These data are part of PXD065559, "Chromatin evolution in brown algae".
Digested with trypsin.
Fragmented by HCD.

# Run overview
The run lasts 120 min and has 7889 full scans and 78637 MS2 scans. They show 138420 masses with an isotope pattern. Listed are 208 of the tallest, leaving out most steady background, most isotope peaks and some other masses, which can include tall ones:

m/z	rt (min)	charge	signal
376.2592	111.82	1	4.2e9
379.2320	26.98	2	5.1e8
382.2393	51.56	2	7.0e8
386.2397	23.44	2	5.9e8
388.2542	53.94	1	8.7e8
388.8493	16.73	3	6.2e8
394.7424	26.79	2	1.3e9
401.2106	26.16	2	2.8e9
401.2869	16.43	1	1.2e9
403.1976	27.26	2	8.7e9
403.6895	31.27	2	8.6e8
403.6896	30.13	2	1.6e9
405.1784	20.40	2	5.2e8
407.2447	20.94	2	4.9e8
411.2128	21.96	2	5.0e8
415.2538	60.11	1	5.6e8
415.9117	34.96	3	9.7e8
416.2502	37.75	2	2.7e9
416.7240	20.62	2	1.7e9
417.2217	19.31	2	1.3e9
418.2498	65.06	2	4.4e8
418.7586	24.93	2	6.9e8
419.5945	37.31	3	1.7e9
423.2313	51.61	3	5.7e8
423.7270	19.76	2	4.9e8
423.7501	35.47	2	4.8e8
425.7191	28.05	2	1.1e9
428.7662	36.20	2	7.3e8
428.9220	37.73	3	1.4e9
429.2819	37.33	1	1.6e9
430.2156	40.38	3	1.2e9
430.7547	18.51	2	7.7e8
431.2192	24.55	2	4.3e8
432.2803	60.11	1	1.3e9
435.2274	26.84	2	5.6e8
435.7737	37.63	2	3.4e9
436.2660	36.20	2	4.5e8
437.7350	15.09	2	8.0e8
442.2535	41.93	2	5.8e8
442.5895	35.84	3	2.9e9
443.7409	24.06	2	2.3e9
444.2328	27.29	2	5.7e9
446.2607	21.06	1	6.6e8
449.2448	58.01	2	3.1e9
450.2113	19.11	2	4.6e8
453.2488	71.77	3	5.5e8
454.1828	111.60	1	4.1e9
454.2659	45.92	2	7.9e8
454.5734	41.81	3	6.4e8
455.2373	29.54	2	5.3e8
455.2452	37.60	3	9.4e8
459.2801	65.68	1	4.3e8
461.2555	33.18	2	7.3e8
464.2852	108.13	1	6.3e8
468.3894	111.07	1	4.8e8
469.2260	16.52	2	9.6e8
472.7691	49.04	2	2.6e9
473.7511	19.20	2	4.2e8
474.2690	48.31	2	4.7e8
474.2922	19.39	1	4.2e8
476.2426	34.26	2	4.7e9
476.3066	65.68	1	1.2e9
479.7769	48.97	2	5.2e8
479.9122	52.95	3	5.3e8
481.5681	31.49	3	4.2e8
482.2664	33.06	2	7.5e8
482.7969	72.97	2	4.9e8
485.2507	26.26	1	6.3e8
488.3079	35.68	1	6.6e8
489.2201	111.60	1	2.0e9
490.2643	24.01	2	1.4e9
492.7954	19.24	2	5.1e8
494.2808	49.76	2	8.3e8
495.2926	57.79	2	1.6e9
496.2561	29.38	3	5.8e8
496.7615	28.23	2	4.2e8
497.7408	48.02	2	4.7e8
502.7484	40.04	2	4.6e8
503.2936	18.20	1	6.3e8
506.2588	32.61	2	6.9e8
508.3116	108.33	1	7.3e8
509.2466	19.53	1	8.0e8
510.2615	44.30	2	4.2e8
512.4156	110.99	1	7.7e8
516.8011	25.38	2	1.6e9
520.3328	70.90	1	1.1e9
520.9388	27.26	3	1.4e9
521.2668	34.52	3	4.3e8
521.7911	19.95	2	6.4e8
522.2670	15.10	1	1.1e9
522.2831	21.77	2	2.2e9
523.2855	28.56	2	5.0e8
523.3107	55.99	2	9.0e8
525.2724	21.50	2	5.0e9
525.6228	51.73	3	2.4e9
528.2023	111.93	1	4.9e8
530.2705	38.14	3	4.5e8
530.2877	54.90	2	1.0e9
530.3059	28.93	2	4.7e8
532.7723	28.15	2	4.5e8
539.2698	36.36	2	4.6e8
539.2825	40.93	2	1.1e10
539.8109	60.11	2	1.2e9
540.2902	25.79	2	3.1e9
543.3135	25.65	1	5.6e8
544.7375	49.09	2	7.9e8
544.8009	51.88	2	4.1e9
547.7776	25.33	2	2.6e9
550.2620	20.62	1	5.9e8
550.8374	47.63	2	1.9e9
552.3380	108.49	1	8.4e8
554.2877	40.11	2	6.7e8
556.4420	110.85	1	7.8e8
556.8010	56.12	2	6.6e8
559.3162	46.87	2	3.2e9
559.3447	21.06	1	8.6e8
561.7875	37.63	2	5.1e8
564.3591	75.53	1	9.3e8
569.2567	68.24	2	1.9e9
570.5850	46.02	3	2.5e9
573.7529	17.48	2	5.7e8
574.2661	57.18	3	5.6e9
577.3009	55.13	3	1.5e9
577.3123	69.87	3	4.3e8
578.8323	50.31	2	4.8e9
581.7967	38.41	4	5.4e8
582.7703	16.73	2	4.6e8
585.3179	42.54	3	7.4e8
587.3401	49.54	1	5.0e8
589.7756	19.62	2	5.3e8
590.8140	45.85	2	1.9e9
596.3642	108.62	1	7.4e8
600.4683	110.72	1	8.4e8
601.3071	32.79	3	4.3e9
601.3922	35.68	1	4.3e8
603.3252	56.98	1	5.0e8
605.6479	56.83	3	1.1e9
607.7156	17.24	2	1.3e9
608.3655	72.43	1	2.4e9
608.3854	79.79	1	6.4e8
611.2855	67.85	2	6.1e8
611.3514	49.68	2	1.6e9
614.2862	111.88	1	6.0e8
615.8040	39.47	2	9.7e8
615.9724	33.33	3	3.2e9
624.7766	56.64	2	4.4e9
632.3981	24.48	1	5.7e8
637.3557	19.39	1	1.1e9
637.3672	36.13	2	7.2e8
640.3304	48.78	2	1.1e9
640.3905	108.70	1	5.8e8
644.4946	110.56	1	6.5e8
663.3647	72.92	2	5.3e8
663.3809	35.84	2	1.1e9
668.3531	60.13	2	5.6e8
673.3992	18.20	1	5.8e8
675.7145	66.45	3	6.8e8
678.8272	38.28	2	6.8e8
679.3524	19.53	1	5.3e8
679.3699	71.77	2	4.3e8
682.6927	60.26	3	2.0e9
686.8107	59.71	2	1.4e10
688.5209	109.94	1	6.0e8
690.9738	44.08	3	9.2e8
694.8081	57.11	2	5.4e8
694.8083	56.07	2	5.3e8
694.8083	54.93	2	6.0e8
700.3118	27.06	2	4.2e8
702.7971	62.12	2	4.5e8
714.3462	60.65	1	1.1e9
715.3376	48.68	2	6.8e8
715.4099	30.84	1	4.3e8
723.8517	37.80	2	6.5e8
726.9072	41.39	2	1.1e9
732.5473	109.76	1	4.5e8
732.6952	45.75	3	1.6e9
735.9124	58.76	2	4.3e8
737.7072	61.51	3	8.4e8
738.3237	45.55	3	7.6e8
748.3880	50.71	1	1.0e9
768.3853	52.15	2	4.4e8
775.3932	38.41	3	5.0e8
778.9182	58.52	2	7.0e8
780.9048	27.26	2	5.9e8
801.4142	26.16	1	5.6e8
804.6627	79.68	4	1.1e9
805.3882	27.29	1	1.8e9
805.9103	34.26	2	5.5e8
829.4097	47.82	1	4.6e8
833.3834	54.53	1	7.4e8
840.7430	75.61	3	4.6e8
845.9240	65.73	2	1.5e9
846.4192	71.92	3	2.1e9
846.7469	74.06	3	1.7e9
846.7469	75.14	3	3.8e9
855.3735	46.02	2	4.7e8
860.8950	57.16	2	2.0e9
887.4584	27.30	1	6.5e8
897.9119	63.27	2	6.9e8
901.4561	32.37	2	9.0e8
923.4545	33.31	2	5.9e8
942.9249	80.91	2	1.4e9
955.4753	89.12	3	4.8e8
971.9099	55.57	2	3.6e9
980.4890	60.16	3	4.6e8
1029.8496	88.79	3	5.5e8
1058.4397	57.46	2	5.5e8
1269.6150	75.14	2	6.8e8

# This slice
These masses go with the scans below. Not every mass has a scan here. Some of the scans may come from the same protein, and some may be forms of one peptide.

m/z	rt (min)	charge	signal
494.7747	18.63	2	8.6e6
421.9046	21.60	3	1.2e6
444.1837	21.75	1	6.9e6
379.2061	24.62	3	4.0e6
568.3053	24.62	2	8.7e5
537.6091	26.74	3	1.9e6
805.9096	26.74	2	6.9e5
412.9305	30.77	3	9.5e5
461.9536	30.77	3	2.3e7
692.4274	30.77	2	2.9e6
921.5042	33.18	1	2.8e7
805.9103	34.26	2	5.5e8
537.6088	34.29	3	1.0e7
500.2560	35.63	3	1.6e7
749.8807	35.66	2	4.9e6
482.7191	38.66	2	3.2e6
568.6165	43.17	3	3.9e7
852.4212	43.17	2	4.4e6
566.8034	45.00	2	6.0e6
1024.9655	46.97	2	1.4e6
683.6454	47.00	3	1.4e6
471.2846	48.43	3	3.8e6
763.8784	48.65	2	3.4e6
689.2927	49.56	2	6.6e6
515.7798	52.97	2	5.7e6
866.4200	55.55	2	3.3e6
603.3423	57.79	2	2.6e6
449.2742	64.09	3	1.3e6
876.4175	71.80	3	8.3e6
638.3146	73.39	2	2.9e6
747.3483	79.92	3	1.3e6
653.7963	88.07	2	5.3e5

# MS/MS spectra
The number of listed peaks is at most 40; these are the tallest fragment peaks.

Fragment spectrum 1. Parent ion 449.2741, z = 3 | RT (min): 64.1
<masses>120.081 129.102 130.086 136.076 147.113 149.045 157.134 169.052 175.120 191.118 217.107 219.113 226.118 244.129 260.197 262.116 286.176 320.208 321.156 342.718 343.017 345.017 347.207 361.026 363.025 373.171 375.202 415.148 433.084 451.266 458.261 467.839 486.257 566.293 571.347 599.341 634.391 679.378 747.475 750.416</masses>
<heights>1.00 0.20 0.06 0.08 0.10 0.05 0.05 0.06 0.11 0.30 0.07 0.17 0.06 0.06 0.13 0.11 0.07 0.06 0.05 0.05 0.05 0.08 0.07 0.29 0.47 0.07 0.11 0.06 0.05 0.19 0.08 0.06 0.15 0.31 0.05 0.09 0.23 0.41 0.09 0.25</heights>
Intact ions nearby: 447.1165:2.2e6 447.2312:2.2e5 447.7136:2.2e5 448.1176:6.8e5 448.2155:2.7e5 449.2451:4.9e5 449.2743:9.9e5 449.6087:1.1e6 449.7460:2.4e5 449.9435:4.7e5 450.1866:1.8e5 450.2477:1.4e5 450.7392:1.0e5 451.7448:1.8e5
Best hit: IDKEILGGFIIK (probable)
Matched peaks: 120.081: imm. F, 129.102: y1-H2O, 130.086: y1-NH3, 147.113: y1, 260.197: y2, 373.171: DKE internal, 375.202: LGGF internal, 458.261: a4, 486.257: b4, 571.347: a5, 599.341: b5, 634.391: y6, 747.475: y7

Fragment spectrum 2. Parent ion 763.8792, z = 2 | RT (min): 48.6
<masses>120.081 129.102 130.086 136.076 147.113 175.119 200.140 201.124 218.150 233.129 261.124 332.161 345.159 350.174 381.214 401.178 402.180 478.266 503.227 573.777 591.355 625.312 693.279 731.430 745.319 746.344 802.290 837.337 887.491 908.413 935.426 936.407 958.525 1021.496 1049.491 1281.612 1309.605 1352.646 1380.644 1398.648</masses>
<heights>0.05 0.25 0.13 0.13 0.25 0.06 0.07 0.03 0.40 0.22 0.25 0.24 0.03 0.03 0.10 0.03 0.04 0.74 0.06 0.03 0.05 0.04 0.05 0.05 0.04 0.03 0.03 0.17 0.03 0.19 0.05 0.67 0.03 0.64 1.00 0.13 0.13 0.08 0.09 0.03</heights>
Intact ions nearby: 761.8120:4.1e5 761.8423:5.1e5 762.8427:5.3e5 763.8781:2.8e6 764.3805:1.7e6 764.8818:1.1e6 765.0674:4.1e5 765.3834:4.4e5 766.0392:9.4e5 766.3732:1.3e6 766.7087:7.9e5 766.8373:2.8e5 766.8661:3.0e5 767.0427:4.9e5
Best hit: [+27.9949]-SERYESGVIPYAK (likely) or S[+27.9949]ERYESGVIPYAK (unlikely)
Matched peaks for the first candidate: 129.102: y1-H2O, 130.086: y1-NH3, 136.076: imm. Y, 147.113: y1, 200.140: y2-H2O, 201.124: y2-NH3, 218.150: y2, 233.129: PY-CO internal, 261.124: PY internal, 332.161: PYA internal, 381.214: y3, 401.178: b3, 478.266: y4, 573.777: b10^2, 591.355: y5, 693.279: b5, 837.337: b7, 908.413: a8, 936.407: b8, 1021.496: a9, 1049.491: b9, 1281.612: a11, 1309.605: b11, 1352.646: a12, 1380.644: b12

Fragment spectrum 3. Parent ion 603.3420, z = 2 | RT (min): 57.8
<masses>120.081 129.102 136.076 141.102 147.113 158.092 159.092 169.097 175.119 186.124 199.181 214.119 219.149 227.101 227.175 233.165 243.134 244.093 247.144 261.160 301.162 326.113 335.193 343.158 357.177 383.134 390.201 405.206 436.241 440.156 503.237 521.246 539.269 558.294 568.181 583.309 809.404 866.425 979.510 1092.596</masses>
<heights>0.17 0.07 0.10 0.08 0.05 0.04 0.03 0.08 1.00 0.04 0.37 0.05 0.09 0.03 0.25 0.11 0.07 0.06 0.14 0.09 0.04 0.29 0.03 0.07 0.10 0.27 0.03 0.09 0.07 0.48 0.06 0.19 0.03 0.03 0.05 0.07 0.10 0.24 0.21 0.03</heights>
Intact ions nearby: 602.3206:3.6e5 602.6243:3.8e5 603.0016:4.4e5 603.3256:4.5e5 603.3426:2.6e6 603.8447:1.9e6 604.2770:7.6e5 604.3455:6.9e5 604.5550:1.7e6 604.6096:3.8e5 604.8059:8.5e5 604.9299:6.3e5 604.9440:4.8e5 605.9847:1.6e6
Best hit: ILLGPEFTTSK (confident)
Matched peaks: 120.081: imm. F, 129.102: y1-H2O, 147.113: y1, 199.181: a2, 227.175: b2, 335.193: y3, 405.206: y7^2, 436.241: y4, 583.309: y5, 809.404: y7, 866.425: y8, 979.510: y9, 1092.596: y10

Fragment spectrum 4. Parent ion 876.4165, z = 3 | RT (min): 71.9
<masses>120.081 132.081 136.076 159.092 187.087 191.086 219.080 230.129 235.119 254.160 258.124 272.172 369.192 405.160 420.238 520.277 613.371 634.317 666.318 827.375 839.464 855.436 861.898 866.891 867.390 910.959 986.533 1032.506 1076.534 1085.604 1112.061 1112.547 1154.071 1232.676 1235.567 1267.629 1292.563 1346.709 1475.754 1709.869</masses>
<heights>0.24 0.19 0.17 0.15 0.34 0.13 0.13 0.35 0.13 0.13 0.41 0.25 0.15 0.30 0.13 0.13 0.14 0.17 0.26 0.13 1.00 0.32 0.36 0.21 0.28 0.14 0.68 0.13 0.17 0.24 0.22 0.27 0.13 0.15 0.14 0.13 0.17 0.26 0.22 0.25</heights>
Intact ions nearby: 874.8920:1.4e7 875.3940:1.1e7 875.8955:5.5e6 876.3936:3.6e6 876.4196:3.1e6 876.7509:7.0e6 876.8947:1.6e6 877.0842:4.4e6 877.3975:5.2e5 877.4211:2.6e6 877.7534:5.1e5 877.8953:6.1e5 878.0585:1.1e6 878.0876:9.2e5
Best hit: AWM[+15.9949]AAQDQPHENFVFPEEVLPR (confident)
Matched peaks: 120.081: imm. F, 159.092: imm. W, 191.086: M[+15.9949]A-CO internal, 219.080: M[+15.9949]A internal, 230.129: a2, 235.119: PH internal, 254.160: y2-H2O, 258.124: b2, 272.172: y2, 405.160: b3, 420.238: y7^2, 613.371: y5, 839.464: y7, 855.436: y14^2, 910.959: y15-NH3^2, 986.533: y8, 1032.506: y17-NH3^2, 1076.534: y18^2, 1085.604: y9, 1112.061: y19^2, 1232.676: y10, 1346.709: y11, 1475.754: y12, 1709.869: y14

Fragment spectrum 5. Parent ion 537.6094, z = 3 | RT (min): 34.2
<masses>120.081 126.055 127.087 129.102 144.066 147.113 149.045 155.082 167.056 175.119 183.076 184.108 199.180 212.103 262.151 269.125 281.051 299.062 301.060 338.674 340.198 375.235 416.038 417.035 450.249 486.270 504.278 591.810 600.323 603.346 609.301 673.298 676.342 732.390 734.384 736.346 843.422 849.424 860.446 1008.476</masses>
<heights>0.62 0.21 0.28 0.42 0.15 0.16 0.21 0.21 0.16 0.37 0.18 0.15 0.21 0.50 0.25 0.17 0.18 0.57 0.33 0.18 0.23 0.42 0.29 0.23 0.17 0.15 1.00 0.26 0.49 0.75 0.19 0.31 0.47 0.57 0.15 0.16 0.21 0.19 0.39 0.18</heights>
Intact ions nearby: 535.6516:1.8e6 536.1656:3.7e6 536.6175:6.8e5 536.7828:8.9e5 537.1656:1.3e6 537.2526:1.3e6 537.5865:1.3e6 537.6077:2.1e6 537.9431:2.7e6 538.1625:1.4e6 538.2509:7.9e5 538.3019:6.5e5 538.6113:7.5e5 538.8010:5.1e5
Best hit: [+42.0106]-TGPNPNKQEVEISR (confident)
Matched peaks: 127.087: GP-CO internal, 144.066: b1, 155.082: GP internal, 175.119: y1, 183.076: b2-H2O, 184.108: PN-CO internal, 212.103: PN internal, 262.151: y2, 269.125: GPN internal, 340.198: PNK internal, 375.235: y3, 486.270: y4-H2O, 504.278: y4, 591.810: y10-NH3^2, 600.323: y10^2, 603.346: y5, 732.390: y6, 734.384: y13^2, 843.422: y7-NH3, 860.446: y7, 1008.476: b9

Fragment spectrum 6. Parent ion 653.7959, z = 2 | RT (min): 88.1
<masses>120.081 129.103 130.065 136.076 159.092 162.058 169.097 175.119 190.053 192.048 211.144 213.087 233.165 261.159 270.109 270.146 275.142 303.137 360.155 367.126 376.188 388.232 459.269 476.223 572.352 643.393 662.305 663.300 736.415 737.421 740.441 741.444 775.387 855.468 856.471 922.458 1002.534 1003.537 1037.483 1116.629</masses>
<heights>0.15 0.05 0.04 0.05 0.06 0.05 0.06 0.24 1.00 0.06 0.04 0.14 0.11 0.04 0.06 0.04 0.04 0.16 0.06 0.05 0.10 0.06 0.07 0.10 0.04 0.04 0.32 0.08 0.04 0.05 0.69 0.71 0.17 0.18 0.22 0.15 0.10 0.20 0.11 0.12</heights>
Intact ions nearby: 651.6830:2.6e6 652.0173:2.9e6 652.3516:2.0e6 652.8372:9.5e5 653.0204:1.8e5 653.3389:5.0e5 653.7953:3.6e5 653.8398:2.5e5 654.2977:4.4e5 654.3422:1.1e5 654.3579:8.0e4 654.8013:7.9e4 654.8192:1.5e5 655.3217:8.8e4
Best hit: DGPDFIWWDR (confident)
Matched peaks: 120.081: imm. F, 159.092: imm. W, 175.119: y1, 270.109: b3, 360.155: PDF internal, 367.126: b4-H2O, 376.188: DFI internal, 476.223: y3, 662.305: y4, 775.387: y5, 922.458: y6, 1037.483: y7

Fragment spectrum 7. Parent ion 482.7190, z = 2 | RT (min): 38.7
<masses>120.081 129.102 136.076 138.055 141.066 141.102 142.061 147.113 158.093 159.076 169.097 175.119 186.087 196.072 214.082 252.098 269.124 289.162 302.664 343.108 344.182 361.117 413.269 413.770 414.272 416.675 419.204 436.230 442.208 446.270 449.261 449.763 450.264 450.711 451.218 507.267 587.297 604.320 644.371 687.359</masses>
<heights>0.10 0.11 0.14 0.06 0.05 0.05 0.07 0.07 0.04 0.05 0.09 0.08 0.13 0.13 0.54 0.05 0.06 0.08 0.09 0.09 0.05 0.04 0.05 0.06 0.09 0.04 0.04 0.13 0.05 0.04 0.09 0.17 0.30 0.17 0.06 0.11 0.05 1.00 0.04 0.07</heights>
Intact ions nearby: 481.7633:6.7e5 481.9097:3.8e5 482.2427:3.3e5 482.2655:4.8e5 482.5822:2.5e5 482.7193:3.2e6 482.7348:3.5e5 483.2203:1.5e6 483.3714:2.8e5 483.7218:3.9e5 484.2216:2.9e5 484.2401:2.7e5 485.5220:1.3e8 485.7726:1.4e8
Best hit: [+27.9949]-NAM[+15.9949]PAFGGR (probable)
Matched peaks: 120.081: imm. F, 141.102: PA-CO internal, 158.093: y1-NH3, 169.097: PA internal, 175.119: y1, 186.087: a2, 196.072: b2-H2O, 214.082: b2, 289.162: y3, 302.664: y6^2, 343.108: b3-H2O, 361.117: b3, 419.204: y4-NH3, 436.230: y4, 507.267: y5, 587.297: y6-NH3, 604.320: y6, 687.359: y7-CH4SO

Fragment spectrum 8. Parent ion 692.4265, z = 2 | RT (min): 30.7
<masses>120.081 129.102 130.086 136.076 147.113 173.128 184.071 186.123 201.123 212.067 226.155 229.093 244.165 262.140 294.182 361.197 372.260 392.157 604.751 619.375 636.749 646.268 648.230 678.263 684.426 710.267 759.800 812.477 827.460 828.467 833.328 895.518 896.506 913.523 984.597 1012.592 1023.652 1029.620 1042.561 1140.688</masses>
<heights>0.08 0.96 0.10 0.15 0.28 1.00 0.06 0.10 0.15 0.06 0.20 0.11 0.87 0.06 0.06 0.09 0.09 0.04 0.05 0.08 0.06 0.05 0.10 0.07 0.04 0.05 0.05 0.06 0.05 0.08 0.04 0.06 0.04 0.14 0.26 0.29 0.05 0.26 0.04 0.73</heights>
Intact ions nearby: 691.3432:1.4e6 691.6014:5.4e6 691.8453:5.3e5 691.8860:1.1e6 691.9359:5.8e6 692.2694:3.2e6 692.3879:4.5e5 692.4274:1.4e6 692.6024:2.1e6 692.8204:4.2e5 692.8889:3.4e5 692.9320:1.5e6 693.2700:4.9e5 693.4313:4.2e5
Best hit: FGRPLLGATVKPK (confident)
Matched peaks: 120.081: imm. F, 129.102: y1-H2O, 130.086: y1-NH3, 147.113: y1, 173.128: TV-CO internal, 201.123: TV internal, 226.155: y2-H2O, 244.165: y2, 361.197: b3, 372.260: y3, 619.375: b12^2, 812.477: b8, 895.518: b9-H2O, 896.506: b9-NH3, 913.523: b9, 984.597: a10, 1012.592: b10, 1023.652: y10, 1140.688: b11

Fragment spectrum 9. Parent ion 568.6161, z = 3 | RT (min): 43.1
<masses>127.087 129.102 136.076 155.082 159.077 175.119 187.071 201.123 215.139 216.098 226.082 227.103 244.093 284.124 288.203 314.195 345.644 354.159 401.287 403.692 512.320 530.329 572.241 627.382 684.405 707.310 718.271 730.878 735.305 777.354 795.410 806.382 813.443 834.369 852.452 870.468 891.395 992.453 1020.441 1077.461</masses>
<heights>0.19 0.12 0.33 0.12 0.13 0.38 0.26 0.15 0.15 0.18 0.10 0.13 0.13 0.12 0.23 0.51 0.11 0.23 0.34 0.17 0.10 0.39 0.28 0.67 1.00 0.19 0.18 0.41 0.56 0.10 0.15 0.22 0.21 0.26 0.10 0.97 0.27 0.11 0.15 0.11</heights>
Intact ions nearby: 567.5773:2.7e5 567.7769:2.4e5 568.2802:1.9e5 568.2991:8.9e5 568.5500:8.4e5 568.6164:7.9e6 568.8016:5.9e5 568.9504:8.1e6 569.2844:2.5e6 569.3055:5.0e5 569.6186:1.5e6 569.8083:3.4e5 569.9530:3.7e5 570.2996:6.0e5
Best hit: NEGRDYVGEGPEILR (confident)
Matched peaks: 127.087: GP-CO internal, 136.076: imm. Y, 155.082: GP internal, 159.077: EG-CO internal, 175.119: y1, 187.071: EG internal, 216.098: a2, 226.082: b2-H2O, 227.103: PE internal, 244.093: b2, 284.124: EGP internal, 288.203: y2, 314.195: y5^2, 401.287: y3, 512.320: y4-H2O, 530.329: y4, 572.241: b5, 627.382: y5, 684.405: y6, 707.310: a6, 730.878: y13^2, 735.305: b6, 806.382: a7, 813.443: y7, 834.369: b7, 852.452: y8-H2O, 870.468: y8, 891.395: b8, 1020.441: b9, 1077.461: b10

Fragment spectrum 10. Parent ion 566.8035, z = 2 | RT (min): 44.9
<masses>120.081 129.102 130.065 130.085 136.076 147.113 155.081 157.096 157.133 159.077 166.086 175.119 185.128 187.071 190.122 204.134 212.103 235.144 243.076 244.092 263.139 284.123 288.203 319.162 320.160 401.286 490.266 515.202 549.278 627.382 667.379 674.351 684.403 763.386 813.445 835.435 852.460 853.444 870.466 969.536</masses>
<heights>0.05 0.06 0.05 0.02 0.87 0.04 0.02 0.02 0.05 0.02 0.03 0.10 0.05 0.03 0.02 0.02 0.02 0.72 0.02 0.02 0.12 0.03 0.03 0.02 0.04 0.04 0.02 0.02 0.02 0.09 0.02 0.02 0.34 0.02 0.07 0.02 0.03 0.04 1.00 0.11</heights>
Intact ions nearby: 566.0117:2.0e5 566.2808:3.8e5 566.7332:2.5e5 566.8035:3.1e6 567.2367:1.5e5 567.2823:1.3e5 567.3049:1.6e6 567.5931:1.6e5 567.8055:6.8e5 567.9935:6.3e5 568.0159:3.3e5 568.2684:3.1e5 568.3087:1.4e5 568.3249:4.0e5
Relative to scan 9, the neutral mass is about 571.23 Da lighter. Recurring here: that scan's y1, y2, y3, y5, y6, y7 and y8. Shifted by that mass: that scan's b7 to 263.139 (b2 here), b8 to 320.160 (b3 here).
Best hit: YVGEGPEILR (confident)
Matched peaks: 129.102: VG-CO internal, 136.076: imm. Y, 155.081: GP internal, 157.096: VG internal, 159.077: GE-CO internal, 175.119: y1, 187.071: GE internal, 235.144: a2, 244.092: GEG internal, 263.139: b2, 284.123: EGP internal, 288.203: y2, 320.160: b3, 401.286: y3, 627.382: y5, 667.379: y6-NH3, 684.403: y6, 813.445: y7, 852.460: y8-H2O, 853.444: y8-NH3, 870.466: y8, 969.536: y9

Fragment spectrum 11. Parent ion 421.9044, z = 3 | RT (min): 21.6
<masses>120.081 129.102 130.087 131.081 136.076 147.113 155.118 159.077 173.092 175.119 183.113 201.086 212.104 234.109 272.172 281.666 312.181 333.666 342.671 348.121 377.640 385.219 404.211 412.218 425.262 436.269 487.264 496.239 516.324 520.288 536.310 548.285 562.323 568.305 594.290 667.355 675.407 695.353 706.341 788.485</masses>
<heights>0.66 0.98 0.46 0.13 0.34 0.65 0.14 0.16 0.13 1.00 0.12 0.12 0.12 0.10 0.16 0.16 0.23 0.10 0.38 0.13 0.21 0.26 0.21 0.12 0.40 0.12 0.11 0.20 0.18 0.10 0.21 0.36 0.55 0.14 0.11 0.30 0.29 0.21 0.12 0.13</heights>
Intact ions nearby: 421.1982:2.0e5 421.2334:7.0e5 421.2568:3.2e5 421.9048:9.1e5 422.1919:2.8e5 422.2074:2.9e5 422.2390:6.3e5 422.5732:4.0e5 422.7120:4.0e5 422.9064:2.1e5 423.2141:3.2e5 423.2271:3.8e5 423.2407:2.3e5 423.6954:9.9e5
Best hit: KAEM[+15.9949]ILHLHR (confident)
Matched peaks: 175.119: y1, 183.113: b2-NH3, 281.666: y4^2, 312.181: y2, 348.121: AEM[+15.9949] internal, 412.218: b4-CH4SO, 425.262: y3, 536.310: y9-CH4SO^2, 562.323: y4, 568.305: y9^2, 675.407: y5, 788.485: y6

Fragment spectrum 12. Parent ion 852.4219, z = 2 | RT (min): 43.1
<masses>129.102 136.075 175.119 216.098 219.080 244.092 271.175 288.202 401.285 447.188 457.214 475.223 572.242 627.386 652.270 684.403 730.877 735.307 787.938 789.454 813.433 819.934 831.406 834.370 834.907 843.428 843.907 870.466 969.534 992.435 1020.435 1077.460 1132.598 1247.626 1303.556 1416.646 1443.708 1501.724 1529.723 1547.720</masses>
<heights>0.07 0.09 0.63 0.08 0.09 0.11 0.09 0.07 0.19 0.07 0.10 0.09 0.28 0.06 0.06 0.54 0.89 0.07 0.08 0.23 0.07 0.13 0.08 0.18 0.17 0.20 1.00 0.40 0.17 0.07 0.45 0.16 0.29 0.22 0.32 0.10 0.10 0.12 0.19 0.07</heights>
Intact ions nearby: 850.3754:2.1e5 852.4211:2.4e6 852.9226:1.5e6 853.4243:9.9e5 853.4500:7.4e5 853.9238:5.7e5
Same neutral mass as scan 9, in a different charge state and at about the same time. The peaks in common include that scan's b10, y1, y2, y3, y5, y6, y8 and y13^2.
Best hit: NEGRDYVGEGPEILR (confident)
Matched peaks: 136.075: imm. Y, 175.119: y1, 216.098: a2, 244.092: b2, 271.175: y2-NH3, 288.202: y2, 401.285: y3, 457.214: b4, 572.242: b5, 627.386: y5, 684.403: y6, 730.877: y13^2, 735.307: b6, 834.370: b7, 843.907: p-NH3^2, 870.466: y8, 969.534: y9, 992.435: a9, 1020.435: b9, 1077.460: b10, 1132.598: y10, 1247.626: y11, 1303.556: b12, 1416.646: b13, 1443.708: y13-NH3, 1501.724: a14, 1529.723: b14

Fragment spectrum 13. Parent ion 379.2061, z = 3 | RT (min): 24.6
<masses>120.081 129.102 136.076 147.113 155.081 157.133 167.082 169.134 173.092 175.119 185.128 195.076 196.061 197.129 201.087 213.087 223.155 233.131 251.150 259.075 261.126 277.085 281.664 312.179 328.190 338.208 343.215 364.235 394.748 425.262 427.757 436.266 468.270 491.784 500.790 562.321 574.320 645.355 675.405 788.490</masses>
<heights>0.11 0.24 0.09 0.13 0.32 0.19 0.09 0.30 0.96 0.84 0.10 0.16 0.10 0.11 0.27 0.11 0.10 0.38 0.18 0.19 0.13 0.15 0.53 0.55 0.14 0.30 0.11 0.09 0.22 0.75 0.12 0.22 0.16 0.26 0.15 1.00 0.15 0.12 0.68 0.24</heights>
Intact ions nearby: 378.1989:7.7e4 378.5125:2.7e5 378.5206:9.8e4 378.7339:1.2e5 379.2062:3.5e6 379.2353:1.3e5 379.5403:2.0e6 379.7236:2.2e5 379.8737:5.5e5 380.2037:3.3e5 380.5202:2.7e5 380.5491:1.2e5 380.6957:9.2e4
Compared with scan 11, the neutral mass is about 128.09 Da lighter. Recurring here: that scan's y1, y2, y3, y4, y4^2, y5 and y6.
Best hit: AEM[+15.9949]ILHLHR (confident)
Matched peaks: 173.092: a2, 175.119: y1, 201.087: b2, 223.155: LH-CO internal, 233.131: M[+15.9949]I-CO internal, 251.150: LH internal, 259.075: EM[+15.9949]-H2O internal, 261.126: M[+15.9949]I internal, 277.085: EM[+15.9949] internal, 281.664: y4^2, 312.179: y2, 338.208: y5^2, 364.235: ILH internal, 394.748: y6^2, 425.262: y3, 436.266: y7-CH4SO^2, 468.270: y7^2, 562.321: y4, 675.405: y5, 788.490: y6

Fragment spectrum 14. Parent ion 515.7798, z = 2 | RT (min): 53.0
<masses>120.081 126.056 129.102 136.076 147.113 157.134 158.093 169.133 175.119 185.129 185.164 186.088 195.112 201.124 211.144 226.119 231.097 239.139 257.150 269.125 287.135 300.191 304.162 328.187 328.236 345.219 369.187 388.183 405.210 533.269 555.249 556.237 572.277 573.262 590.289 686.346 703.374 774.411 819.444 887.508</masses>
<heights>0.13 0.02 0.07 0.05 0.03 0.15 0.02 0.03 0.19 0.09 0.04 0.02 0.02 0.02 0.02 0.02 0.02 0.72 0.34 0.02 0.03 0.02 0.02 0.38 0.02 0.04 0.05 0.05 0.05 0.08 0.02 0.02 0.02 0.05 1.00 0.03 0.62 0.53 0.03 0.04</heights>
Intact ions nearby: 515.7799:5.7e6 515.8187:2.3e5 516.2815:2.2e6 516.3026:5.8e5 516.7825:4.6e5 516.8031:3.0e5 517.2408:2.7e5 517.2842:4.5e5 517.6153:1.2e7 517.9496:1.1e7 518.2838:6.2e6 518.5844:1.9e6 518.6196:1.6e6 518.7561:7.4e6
Best hit: [+42.0106]-TIAIGQTER (confident)
Matched peaks: 157.134: IA-CO internal, 158.093: y1-NH3, 175.119: y1, 185.129: IA internal, 186.088: GQ internal, 231.097: TE internal, 239.139: b2-H2O, 257.150: b2, 287.135: y2-NH3, 300.191: a3, 304.162: y2, 328.187: b3, 388.183: y3-NH3, 405.210: y3, 533.269: y4, 572.277: y5-H2O, 573.262: y5-NH3, 590.289: y5, 686.346: y6-NH3, 703.374: y6, 774.411: y7

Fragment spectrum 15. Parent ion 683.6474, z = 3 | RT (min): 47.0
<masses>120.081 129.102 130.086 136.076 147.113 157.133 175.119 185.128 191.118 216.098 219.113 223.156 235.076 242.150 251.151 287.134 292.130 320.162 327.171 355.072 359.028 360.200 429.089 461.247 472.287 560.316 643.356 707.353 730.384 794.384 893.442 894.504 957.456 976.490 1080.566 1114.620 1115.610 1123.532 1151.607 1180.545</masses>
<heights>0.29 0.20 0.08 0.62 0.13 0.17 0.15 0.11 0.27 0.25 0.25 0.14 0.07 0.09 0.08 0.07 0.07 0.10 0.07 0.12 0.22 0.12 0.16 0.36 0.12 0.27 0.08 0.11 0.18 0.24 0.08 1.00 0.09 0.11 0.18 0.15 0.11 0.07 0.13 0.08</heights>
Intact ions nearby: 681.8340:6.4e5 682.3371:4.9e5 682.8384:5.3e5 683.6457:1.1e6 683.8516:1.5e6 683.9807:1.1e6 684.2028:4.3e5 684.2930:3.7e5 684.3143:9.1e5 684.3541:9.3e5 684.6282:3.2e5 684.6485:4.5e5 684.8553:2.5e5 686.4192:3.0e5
Best hit: AFTPTQSEETYSM[+15.9949]VTANR (confident)
Matched peaks: 120.081: imm. F, 136.076: imm. Y, 175.119: y1, 191.118: a2, 219.113: b2, 287.134: TAN internal, 320.162: b3, 360.200: y3, 461.247: y4, 560.316: y5, 643.356: y6-CH4SO, 707.353: y6, 730.384: y7-CH4SO, 794.384: y7, 957.456: y8

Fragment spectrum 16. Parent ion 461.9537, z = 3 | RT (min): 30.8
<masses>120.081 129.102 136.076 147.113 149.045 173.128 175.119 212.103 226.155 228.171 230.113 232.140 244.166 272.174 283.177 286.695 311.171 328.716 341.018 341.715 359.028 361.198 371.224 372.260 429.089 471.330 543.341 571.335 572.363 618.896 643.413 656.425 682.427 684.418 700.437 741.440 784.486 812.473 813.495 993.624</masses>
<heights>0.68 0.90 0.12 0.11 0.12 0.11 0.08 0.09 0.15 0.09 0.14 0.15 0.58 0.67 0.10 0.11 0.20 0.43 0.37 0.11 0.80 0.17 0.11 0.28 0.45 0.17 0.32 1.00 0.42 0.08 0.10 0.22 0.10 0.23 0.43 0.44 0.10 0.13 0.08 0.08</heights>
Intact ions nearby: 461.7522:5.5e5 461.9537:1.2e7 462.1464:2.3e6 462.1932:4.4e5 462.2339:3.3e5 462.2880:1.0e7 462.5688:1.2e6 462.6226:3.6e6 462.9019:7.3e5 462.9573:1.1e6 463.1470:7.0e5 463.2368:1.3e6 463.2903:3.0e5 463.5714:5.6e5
The same neutral mass as scan 8, in a different charge state and at about the same time. Recurring here: that scan's b3, b8, y1, y2 and y3.
Best hit: FGRPLLGATVKPK (confident)
Matched peaks: 120.081: imm. F, 129.102: y1-H2O, 147.113: y1, 212.103: GAT-H2O internal, 226.155: y2-H2O, 228.171: VK internal, 230.113: GAT internal, 244.166: y2, 286.695: y5^2, 341.715: y7-H2O^2, 361.198: b3, 371.224: b7^2, 372.260: y3, 471.330: y4, 543.341: a5, 571.335: b5, 618.896: y12^2, 643.413: y6, 656.425: a6, 682.427: y7-H2O, 684.418: b6, 700.437: y7, 741.440: b7, 784.486: a8, 812.473: b8

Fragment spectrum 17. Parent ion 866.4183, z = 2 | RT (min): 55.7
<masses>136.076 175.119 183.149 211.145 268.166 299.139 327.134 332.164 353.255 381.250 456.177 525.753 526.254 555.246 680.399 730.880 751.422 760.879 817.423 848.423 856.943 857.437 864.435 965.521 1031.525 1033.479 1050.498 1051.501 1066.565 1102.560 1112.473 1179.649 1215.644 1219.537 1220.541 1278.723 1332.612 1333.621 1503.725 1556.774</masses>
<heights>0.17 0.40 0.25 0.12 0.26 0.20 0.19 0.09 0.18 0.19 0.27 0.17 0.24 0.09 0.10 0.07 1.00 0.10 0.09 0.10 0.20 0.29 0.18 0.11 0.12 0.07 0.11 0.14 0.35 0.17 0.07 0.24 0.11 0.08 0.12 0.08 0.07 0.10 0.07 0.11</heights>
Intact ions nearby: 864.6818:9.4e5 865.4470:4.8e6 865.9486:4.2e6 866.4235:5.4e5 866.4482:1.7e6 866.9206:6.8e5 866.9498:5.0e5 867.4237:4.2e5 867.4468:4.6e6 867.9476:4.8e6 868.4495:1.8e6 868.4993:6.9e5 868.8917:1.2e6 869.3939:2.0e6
Best hit: [+27.9949]-NEGRDYVGEGPEILR (unlikely)
Matched peaks: 136.076: imm. Y, 175.119: y1, 730.880: y13^2

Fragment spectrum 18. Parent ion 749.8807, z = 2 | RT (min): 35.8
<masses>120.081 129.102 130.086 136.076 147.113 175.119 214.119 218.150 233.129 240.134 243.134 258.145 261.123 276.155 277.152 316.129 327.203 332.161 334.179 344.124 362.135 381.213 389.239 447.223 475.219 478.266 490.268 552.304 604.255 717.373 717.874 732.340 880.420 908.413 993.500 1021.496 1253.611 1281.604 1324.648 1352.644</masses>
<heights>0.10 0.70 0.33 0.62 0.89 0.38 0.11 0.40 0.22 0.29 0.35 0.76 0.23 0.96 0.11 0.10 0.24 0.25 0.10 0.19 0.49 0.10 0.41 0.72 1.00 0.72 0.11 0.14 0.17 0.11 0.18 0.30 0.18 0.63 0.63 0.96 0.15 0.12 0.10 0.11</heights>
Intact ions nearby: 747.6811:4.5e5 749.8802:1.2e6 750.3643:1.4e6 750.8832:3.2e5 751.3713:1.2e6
Best hit: SERYESGVIPYAK (probable)
Matched peaks: 129.102: y1-H2O, 130.086: y1-NH3, 136.076: imm. Y, 147.113: y1, 218.150: y2, 332.161: PYA internal, 381.213: y3, 478.266: y4, 880.420: a8, 908.413: b8, 993.500: a9, 1021.496: b9, 1253.611: a11, 1281.604: b11, 1324.648: a12, 1352.644: b12

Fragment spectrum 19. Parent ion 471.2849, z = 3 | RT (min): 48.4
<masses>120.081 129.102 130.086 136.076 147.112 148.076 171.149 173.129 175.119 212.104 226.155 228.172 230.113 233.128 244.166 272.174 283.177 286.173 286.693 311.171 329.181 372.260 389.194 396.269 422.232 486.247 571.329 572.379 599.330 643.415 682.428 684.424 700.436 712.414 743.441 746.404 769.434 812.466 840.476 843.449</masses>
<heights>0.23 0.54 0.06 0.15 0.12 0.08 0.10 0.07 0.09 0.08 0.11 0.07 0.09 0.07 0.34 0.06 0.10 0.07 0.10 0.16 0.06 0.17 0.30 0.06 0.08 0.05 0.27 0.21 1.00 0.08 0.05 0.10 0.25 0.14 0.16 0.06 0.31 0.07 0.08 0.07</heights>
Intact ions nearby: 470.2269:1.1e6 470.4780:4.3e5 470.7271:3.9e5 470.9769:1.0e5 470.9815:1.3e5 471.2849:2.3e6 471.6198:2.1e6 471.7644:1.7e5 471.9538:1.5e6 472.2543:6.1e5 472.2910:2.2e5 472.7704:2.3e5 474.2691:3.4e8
Compared with scan 16, the neutral mass is about 27.99 Da heavier. The peaks in common include scan 16's y1, y2, y3, y5^2, y6 and y7. Moved by the same mass: that scan's b3 to 389.194, b5 to 599.330, b6 to 712.414, b7 to 769.434, b8 to 840.476.
Best hit: [+27.9949]-FGRPLLGATVKPK (likely)
Matched peaks: 120.081: imm. F, 129.102: y1-H2O, 130.086: y1-NH3, 147.112: y1, 148.076: a1, 212.104: GAT-H2O internal, 226.155: y2-H2O, 228.172: VK internal, 230.113: GAT internal, 244.166: y2, 286.693: y5^2, 329.181: GATV internal, 372.260: y3, 389.194: b3, 486.247: b4, 572.379: y5, 599.330: b5, 643.415: y6, 682.428: y7-H2O, 684.424: a6, 700.436: y7, 712.414: b6, 769.434: b7, 840.476: b8

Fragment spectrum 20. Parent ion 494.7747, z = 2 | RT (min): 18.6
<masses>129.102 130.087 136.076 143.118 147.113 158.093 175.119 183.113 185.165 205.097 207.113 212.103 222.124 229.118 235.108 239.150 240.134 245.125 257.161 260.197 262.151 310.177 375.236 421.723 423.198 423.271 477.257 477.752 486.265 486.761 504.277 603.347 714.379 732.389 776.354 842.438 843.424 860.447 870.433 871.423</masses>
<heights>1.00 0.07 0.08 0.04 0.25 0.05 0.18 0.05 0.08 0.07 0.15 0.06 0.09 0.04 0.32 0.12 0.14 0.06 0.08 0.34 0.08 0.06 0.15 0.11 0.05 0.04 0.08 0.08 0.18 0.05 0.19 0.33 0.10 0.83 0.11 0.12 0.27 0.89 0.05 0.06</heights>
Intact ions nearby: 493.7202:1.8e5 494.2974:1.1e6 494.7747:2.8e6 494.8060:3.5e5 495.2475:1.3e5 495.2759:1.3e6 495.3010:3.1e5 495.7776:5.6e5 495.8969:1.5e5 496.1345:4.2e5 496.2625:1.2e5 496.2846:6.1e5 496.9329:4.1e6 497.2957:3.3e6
Relative to scan 5, the neutral mass is about 622.27 Da lighter. The peaks in common include that scan's y1, y2, y3, y4, y5, y6 and y7.
Best hit: KQEVEISR (confident)
Matched peaks: 158.093: y1-NH3, 175.119: y1, 229.118: EV internal, 239.150: b2-H2O, 240.134: b2-NH3, 245.125: y2-NH3, 257.161: b2, 262.151: y2, 375.236: y3, 421.723: y7-H2O^2, 486.265: p-NH3^2, 504.277: y4, 603.347: y5, 714.379: y6-H2O, 732.389: y6, 842.438: y7-H2O, 843.424: y7-NH3, 860.447: y7

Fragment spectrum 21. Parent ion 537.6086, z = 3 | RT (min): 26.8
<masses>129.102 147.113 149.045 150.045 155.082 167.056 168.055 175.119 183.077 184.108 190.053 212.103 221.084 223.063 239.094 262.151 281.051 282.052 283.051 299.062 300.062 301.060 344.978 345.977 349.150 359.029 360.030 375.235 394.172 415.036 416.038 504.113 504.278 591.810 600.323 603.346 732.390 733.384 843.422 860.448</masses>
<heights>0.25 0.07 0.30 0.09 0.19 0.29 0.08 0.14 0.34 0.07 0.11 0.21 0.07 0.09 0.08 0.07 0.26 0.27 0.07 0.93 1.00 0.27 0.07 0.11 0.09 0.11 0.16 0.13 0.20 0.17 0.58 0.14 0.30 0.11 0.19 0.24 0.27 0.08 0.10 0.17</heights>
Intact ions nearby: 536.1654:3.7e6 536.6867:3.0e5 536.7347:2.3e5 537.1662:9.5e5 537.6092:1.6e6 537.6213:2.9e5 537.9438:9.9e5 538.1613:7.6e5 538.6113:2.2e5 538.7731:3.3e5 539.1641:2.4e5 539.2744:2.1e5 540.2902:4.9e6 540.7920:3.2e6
Same precursor as scan 5, but 7 min earlier. The peaks in common include that scan's y1, y2, y3, y4, y5, y6, y7 and y10^2.
Best hit: [+42.0106]-TGPNPNKQEVEISR (confident)
Matched peaks: 175.119: y1, 183.077: b2-H2O, 262.151: y2, 375.235: y3, 394.172: b4-H2O, 504.278: y4, 591.810: y10-NH3^2, 600.323: y10^2, 603.346: y5, 732.390: y6, 843.422: y7-NH3, 860.448: y7

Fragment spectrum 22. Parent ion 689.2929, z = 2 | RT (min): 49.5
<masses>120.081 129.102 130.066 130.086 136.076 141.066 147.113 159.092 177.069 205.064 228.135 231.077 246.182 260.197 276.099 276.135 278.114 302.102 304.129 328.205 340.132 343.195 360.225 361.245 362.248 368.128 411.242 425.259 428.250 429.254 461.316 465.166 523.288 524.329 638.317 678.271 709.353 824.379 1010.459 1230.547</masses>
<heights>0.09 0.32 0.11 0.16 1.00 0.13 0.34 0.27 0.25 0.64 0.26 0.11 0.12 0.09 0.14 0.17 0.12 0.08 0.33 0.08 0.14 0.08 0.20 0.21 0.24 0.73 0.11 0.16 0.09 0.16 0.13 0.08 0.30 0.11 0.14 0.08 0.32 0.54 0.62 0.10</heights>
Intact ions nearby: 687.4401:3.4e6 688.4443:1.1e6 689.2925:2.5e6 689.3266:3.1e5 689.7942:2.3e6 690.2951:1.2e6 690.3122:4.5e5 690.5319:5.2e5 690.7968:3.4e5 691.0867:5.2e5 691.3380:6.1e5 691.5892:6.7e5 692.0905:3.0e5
Best hit: M[+15.9949]GYWDADYNVK (confident)
Matched peaks: 129.102: y1-H2O, 130.086: y1-NH3, 136.076: imm. Y, 141.066: b2-CH4SO, 147.113: y1, 159.092: imm. W, 177.069: a2, 205.064: b2, 246.182: y2, 278.114: YN internal, 304.129: b3-CH4SO, 340.132: a3, 343.195: y3-NH3, 360.225: y3, 368.128: b3, 465.166: DADY internal, 523.288: y4, 638.317: y5, 709.353: y6, 824.379: y7, 1010.459: y8, 1230.547: y10

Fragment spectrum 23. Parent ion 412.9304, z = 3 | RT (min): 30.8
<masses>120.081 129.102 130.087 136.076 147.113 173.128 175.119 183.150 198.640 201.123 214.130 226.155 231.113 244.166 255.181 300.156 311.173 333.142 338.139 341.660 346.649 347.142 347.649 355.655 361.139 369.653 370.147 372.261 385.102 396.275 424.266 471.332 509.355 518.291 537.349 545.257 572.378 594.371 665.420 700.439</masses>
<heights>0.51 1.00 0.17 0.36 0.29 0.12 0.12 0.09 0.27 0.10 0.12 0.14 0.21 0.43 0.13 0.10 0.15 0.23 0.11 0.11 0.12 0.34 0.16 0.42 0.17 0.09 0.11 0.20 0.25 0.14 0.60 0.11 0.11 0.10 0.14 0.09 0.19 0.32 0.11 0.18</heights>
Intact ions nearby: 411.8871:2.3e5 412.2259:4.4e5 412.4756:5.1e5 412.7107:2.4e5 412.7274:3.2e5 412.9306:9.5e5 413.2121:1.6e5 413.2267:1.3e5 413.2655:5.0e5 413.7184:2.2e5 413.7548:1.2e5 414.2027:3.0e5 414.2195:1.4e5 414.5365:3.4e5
Against scan 8, the neutral mass is about 147.07 Da lighter. The two peak together, so the shorter may have broken off the longer in the ion source. Shared peaks include scan 8's y1, y2 and y3. Shifted by that mass: that scan's b3 to 214.130 (b2 here).
Best hit: GRPLLGATVKPK (confident)
Matched peaks: 129.102: y1-H2O, 130.087: y1-NH3, 147.113: y1, 214.130: b2, 226.155: y2-H2O, 244.166: y2, 372.261: y3, 396.275: a4, 424.266: b4, 471.332: y4, 509.355: a5, 537.349: b5, 572.378: y5, 594.371: b6, 700.439: y7

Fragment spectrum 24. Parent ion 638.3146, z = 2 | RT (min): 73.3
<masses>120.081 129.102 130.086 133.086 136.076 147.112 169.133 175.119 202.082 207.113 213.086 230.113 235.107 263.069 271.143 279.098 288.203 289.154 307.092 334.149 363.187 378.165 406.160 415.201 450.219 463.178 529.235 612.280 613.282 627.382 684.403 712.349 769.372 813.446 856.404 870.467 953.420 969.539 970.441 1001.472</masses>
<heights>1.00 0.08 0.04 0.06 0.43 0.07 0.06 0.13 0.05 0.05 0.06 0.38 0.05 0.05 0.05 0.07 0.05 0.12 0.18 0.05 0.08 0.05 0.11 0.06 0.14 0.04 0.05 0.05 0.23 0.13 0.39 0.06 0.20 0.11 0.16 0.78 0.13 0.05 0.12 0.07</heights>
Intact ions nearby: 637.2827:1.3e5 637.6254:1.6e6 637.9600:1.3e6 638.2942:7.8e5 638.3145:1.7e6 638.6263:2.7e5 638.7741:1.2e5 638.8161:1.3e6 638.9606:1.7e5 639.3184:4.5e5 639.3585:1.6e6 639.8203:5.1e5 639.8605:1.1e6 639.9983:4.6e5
Relative to scan 10, this peptide measures about 143.02 Da heavier. Recurring here: scan 10's y1, y2, y5, y6, y7, y8 and y9. Shifted by that mass: scan 10's b2 to 406.160 (b3 here), b3 to 463.178 (b4 here).
Best hit: [+27.9949]-DYVGEGPEILR (probable)
Matched peaks: 136.076: imm. Y, 175.119: y1, 279.098: a2, 288.203: y2, 307.092: b2, 378.165: a3, 406.160: b3, 463.178: b4, 627.382: y5, 684.403: y6, 813.446: y7, 870.467: y8, 969.539: y9

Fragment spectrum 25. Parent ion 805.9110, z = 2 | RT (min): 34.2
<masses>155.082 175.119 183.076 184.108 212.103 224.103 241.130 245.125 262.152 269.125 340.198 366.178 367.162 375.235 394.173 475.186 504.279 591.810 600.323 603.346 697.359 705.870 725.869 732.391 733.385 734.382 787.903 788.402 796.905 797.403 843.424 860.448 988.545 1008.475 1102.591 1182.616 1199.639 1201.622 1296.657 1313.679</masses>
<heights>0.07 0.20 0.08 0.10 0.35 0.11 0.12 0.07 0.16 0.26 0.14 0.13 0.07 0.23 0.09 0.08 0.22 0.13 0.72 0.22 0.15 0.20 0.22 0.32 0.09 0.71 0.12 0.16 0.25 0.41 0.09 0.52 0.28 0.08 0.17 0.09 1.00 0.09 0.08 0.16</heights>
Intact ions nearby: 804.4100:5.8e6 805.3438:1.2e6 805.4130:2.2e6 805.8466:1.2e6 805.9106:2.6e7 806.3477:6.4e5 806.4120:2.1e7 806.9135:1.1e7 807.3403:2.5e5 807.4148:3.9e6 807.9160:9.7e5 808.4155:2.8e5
Same neutral mass as scan 5, in a different charge state and at about the same time. The peaks in common include scan 5's y2, y3, y4, y5, y6, y7, y10^2 and y13^2.
Best hit: [+42.0106]-TGPNPNKQEVEISR (confident)
Matched peaks: 155.082: GP internal, 175.119: y1, 183.076: b2-H2O, 184.108: PN-CO internal, 212.103: PN internal, 245.125: y2-NH3, 262.152: y2, 269.125: GPN internal, 340.198: PNK internal, 366.178: GPNP internal, 375.235: y3, 394.173: b4-H2O, 504.279: y4, 591.810: y10-NH3^2, 600.323: y10^2, 603.346: y5, 697.359: y12-NH3^2, 705.870: y12^2, 725.869: y13-NH3^2, 732.391: y6, 734.382: y13^2, 796.905: p-H2O^2, 797.403: p-NH3^2, 843.424: y7-NH3, 860.448: y7, 988.545: y8, 1008.475: b9, 1102.591: y9, 1182.616: y10-NH3, 1199.639: y10, 1296.657: y11-NH3, 1313.679: y11

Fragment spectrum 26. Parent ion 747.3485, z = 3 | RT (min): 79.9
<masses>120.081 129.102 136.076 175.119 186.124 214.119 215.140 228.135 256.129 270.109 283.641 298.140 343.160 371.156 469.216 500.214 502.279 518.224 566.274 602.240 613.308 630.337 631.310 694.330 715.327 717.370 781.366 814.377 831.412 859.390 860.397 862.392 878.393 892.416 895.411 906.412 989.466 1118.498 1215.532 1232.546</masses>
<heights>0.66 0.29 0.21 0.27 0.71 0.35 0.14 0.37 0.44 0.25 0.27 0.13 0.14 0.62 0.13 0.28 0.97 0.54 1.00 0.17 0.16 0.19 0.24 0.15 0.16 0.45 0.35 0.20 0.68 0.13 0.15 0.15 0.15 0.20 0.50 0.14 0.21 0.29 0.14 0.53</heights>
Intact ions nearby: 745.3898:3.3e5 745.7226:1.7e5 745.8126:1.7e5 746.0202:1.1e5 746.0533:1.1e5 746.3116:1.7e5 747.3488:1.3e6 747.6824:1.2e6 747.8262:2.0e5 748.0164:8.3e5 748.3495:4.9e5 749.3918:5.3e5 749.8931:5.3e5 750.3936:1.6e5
Best hit: [+27.9949]-GGLDFLKDDENINSQPFM[+15.9949]R (probable)
Matched peaks: 120.081: imm. F, 175.119: y1, 228.135: a3, 256.129: b3, 283.641: y4^2, 343.160: a4, 371.156: b4, 469.216: y3, 500.214: b5-H2O, 502.279: y4-CH4SO, 518.224: b5, 566.274: y4, 630.337: y5-CH4SO, 631.310: b6, 694.330: y5, 717.370: y6-CH4SO, 781.366: y6, 831.412: y7-CH4SO, 878.393: y7-NH3, 895.411: y7, 989.466: b9, 1118.498: b10, 1232.546: b11

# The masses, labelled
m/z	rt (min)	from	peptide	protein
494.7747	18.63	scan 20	KQEVEISR	psbL
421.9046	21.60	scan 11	KAEM[+15.9949]ILHLHR	rbcL
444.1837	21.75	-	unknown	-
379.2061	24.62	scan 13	AEM[+15.9949]ILHLHR	rbcL
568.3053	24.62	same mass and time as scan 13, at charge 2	AEM[+15.9949]ILHLHR	rbcL
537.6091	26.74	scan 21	[+42.0106]-TGPNPNKQEVEISR	psbL
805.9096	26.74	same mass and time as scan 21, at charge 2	[+42.0106]-TGPNPNKQEVEISR	psbL
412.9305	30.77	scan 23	GRPLLGATVKPK	rbcL
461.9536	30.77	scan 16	FGRPLLGATVKPK	rbcL
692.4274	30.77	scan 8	FGRPLLGATVKPK	rbcL
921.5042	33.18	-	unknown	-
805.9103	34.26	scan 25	[+42.0106]-TGPNPNKQEVEISR	psbL
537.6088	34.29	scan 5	[+42.0106]-TGPNPNKQEVEISR	psbL
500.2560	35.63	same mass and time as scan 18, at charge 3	SERYESGVIPYAK	rbcL
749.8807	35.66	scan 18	SERYESGVIPYAK	rbcL
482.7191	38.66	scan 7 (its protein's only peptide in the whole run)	[+27.9949]-NAM[+15.9949]PAFGGR	petJ (rests on one peptide)
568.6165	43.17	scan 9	NEGRDYVGEGPEILR	rbcL
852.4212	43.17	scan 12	NEGRDYVGEGPEILR	rbcL
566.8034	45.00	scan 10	YVGEGPEILR	rbcL
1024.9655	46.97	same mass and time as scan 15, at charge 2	AFTPTQSEETYSM[+15.9949]VTANR	psbD
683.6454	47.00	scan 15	AFTPTQSEETYSM[+15.9949]VTANR	psbD
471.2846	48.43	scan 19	[+27.9949]-FGRPLLGATVKPK (uncertain)	rbcL, if the peptide is right
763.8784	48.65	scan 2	[+27.9949]-SERYESGVIPYAK (site uncertain)	rbcL
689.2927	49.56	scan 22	M[+15.9949]GYWDADYNVK	rbcL
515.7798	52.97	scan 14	[+42.0106]-TIAIGQTER	psbD
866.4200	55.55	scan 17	[+27.9949]-NEGRDYVGEGPEILR (only a guess)	rbcL, if the peptide is right
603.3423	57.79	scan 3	ILLGPEFTTSK	atpD
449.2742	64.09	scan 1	IDKEILGGFIIK	atpD
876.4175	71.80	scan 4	AWM[+15.9949]AAQDQPHENFVFPEEVLPR	psbD
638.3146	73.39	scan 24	[+27.9949]-DYVGEGPEILR	rbcL
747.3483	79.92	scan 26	[+27.9949]-GGLDFLKDDENINSQPFM[+15.9949]R	rbcL
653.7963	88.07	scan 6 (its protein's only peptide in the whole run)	DGPDFIWWDR	Uncharacterized protein (A0A6B7IJQ4) (rests on one peptide)

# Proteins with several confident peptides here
- Scans 1 and 3: 2 peptides of ATP synthase CF1 subunit delta (atpD, A0A6B7II28, Scytosiphon promiscuus). These scans cover residues 145-155 and 167-178 of its 205 residues.
- Scans 2, 8, 9, 10, 11, 12, 13, 16, 18, 22, 23, 24 and 26: 10 peptides of Ribulose bisphosphate carboxylase large chain (rbcL, A0A6B7IIP2, Scytosiphon promiscuus). These scans cover residues 13-36, 169-181, 199-217, 289-298 and 435-449 of its 488 residues. Scans 17 and 19 may belong here too.
- Scans 4, 14 and 15: 3 peptides of Photosystem II D2 protein (psbD, A0A6B7IIQ2, Scytosiphon promiscuus). These scans cover residues 2-10, 233-250 and 326-347 of its 351 residues.
- Scans 5, 20, 21 and 25: 2 peptides of Photosystem II reaction center protein L (psbL, A0A6B7IKQ6, Scytosiphon promiscuus). These scans cover residues 2-15 of its 38 residues.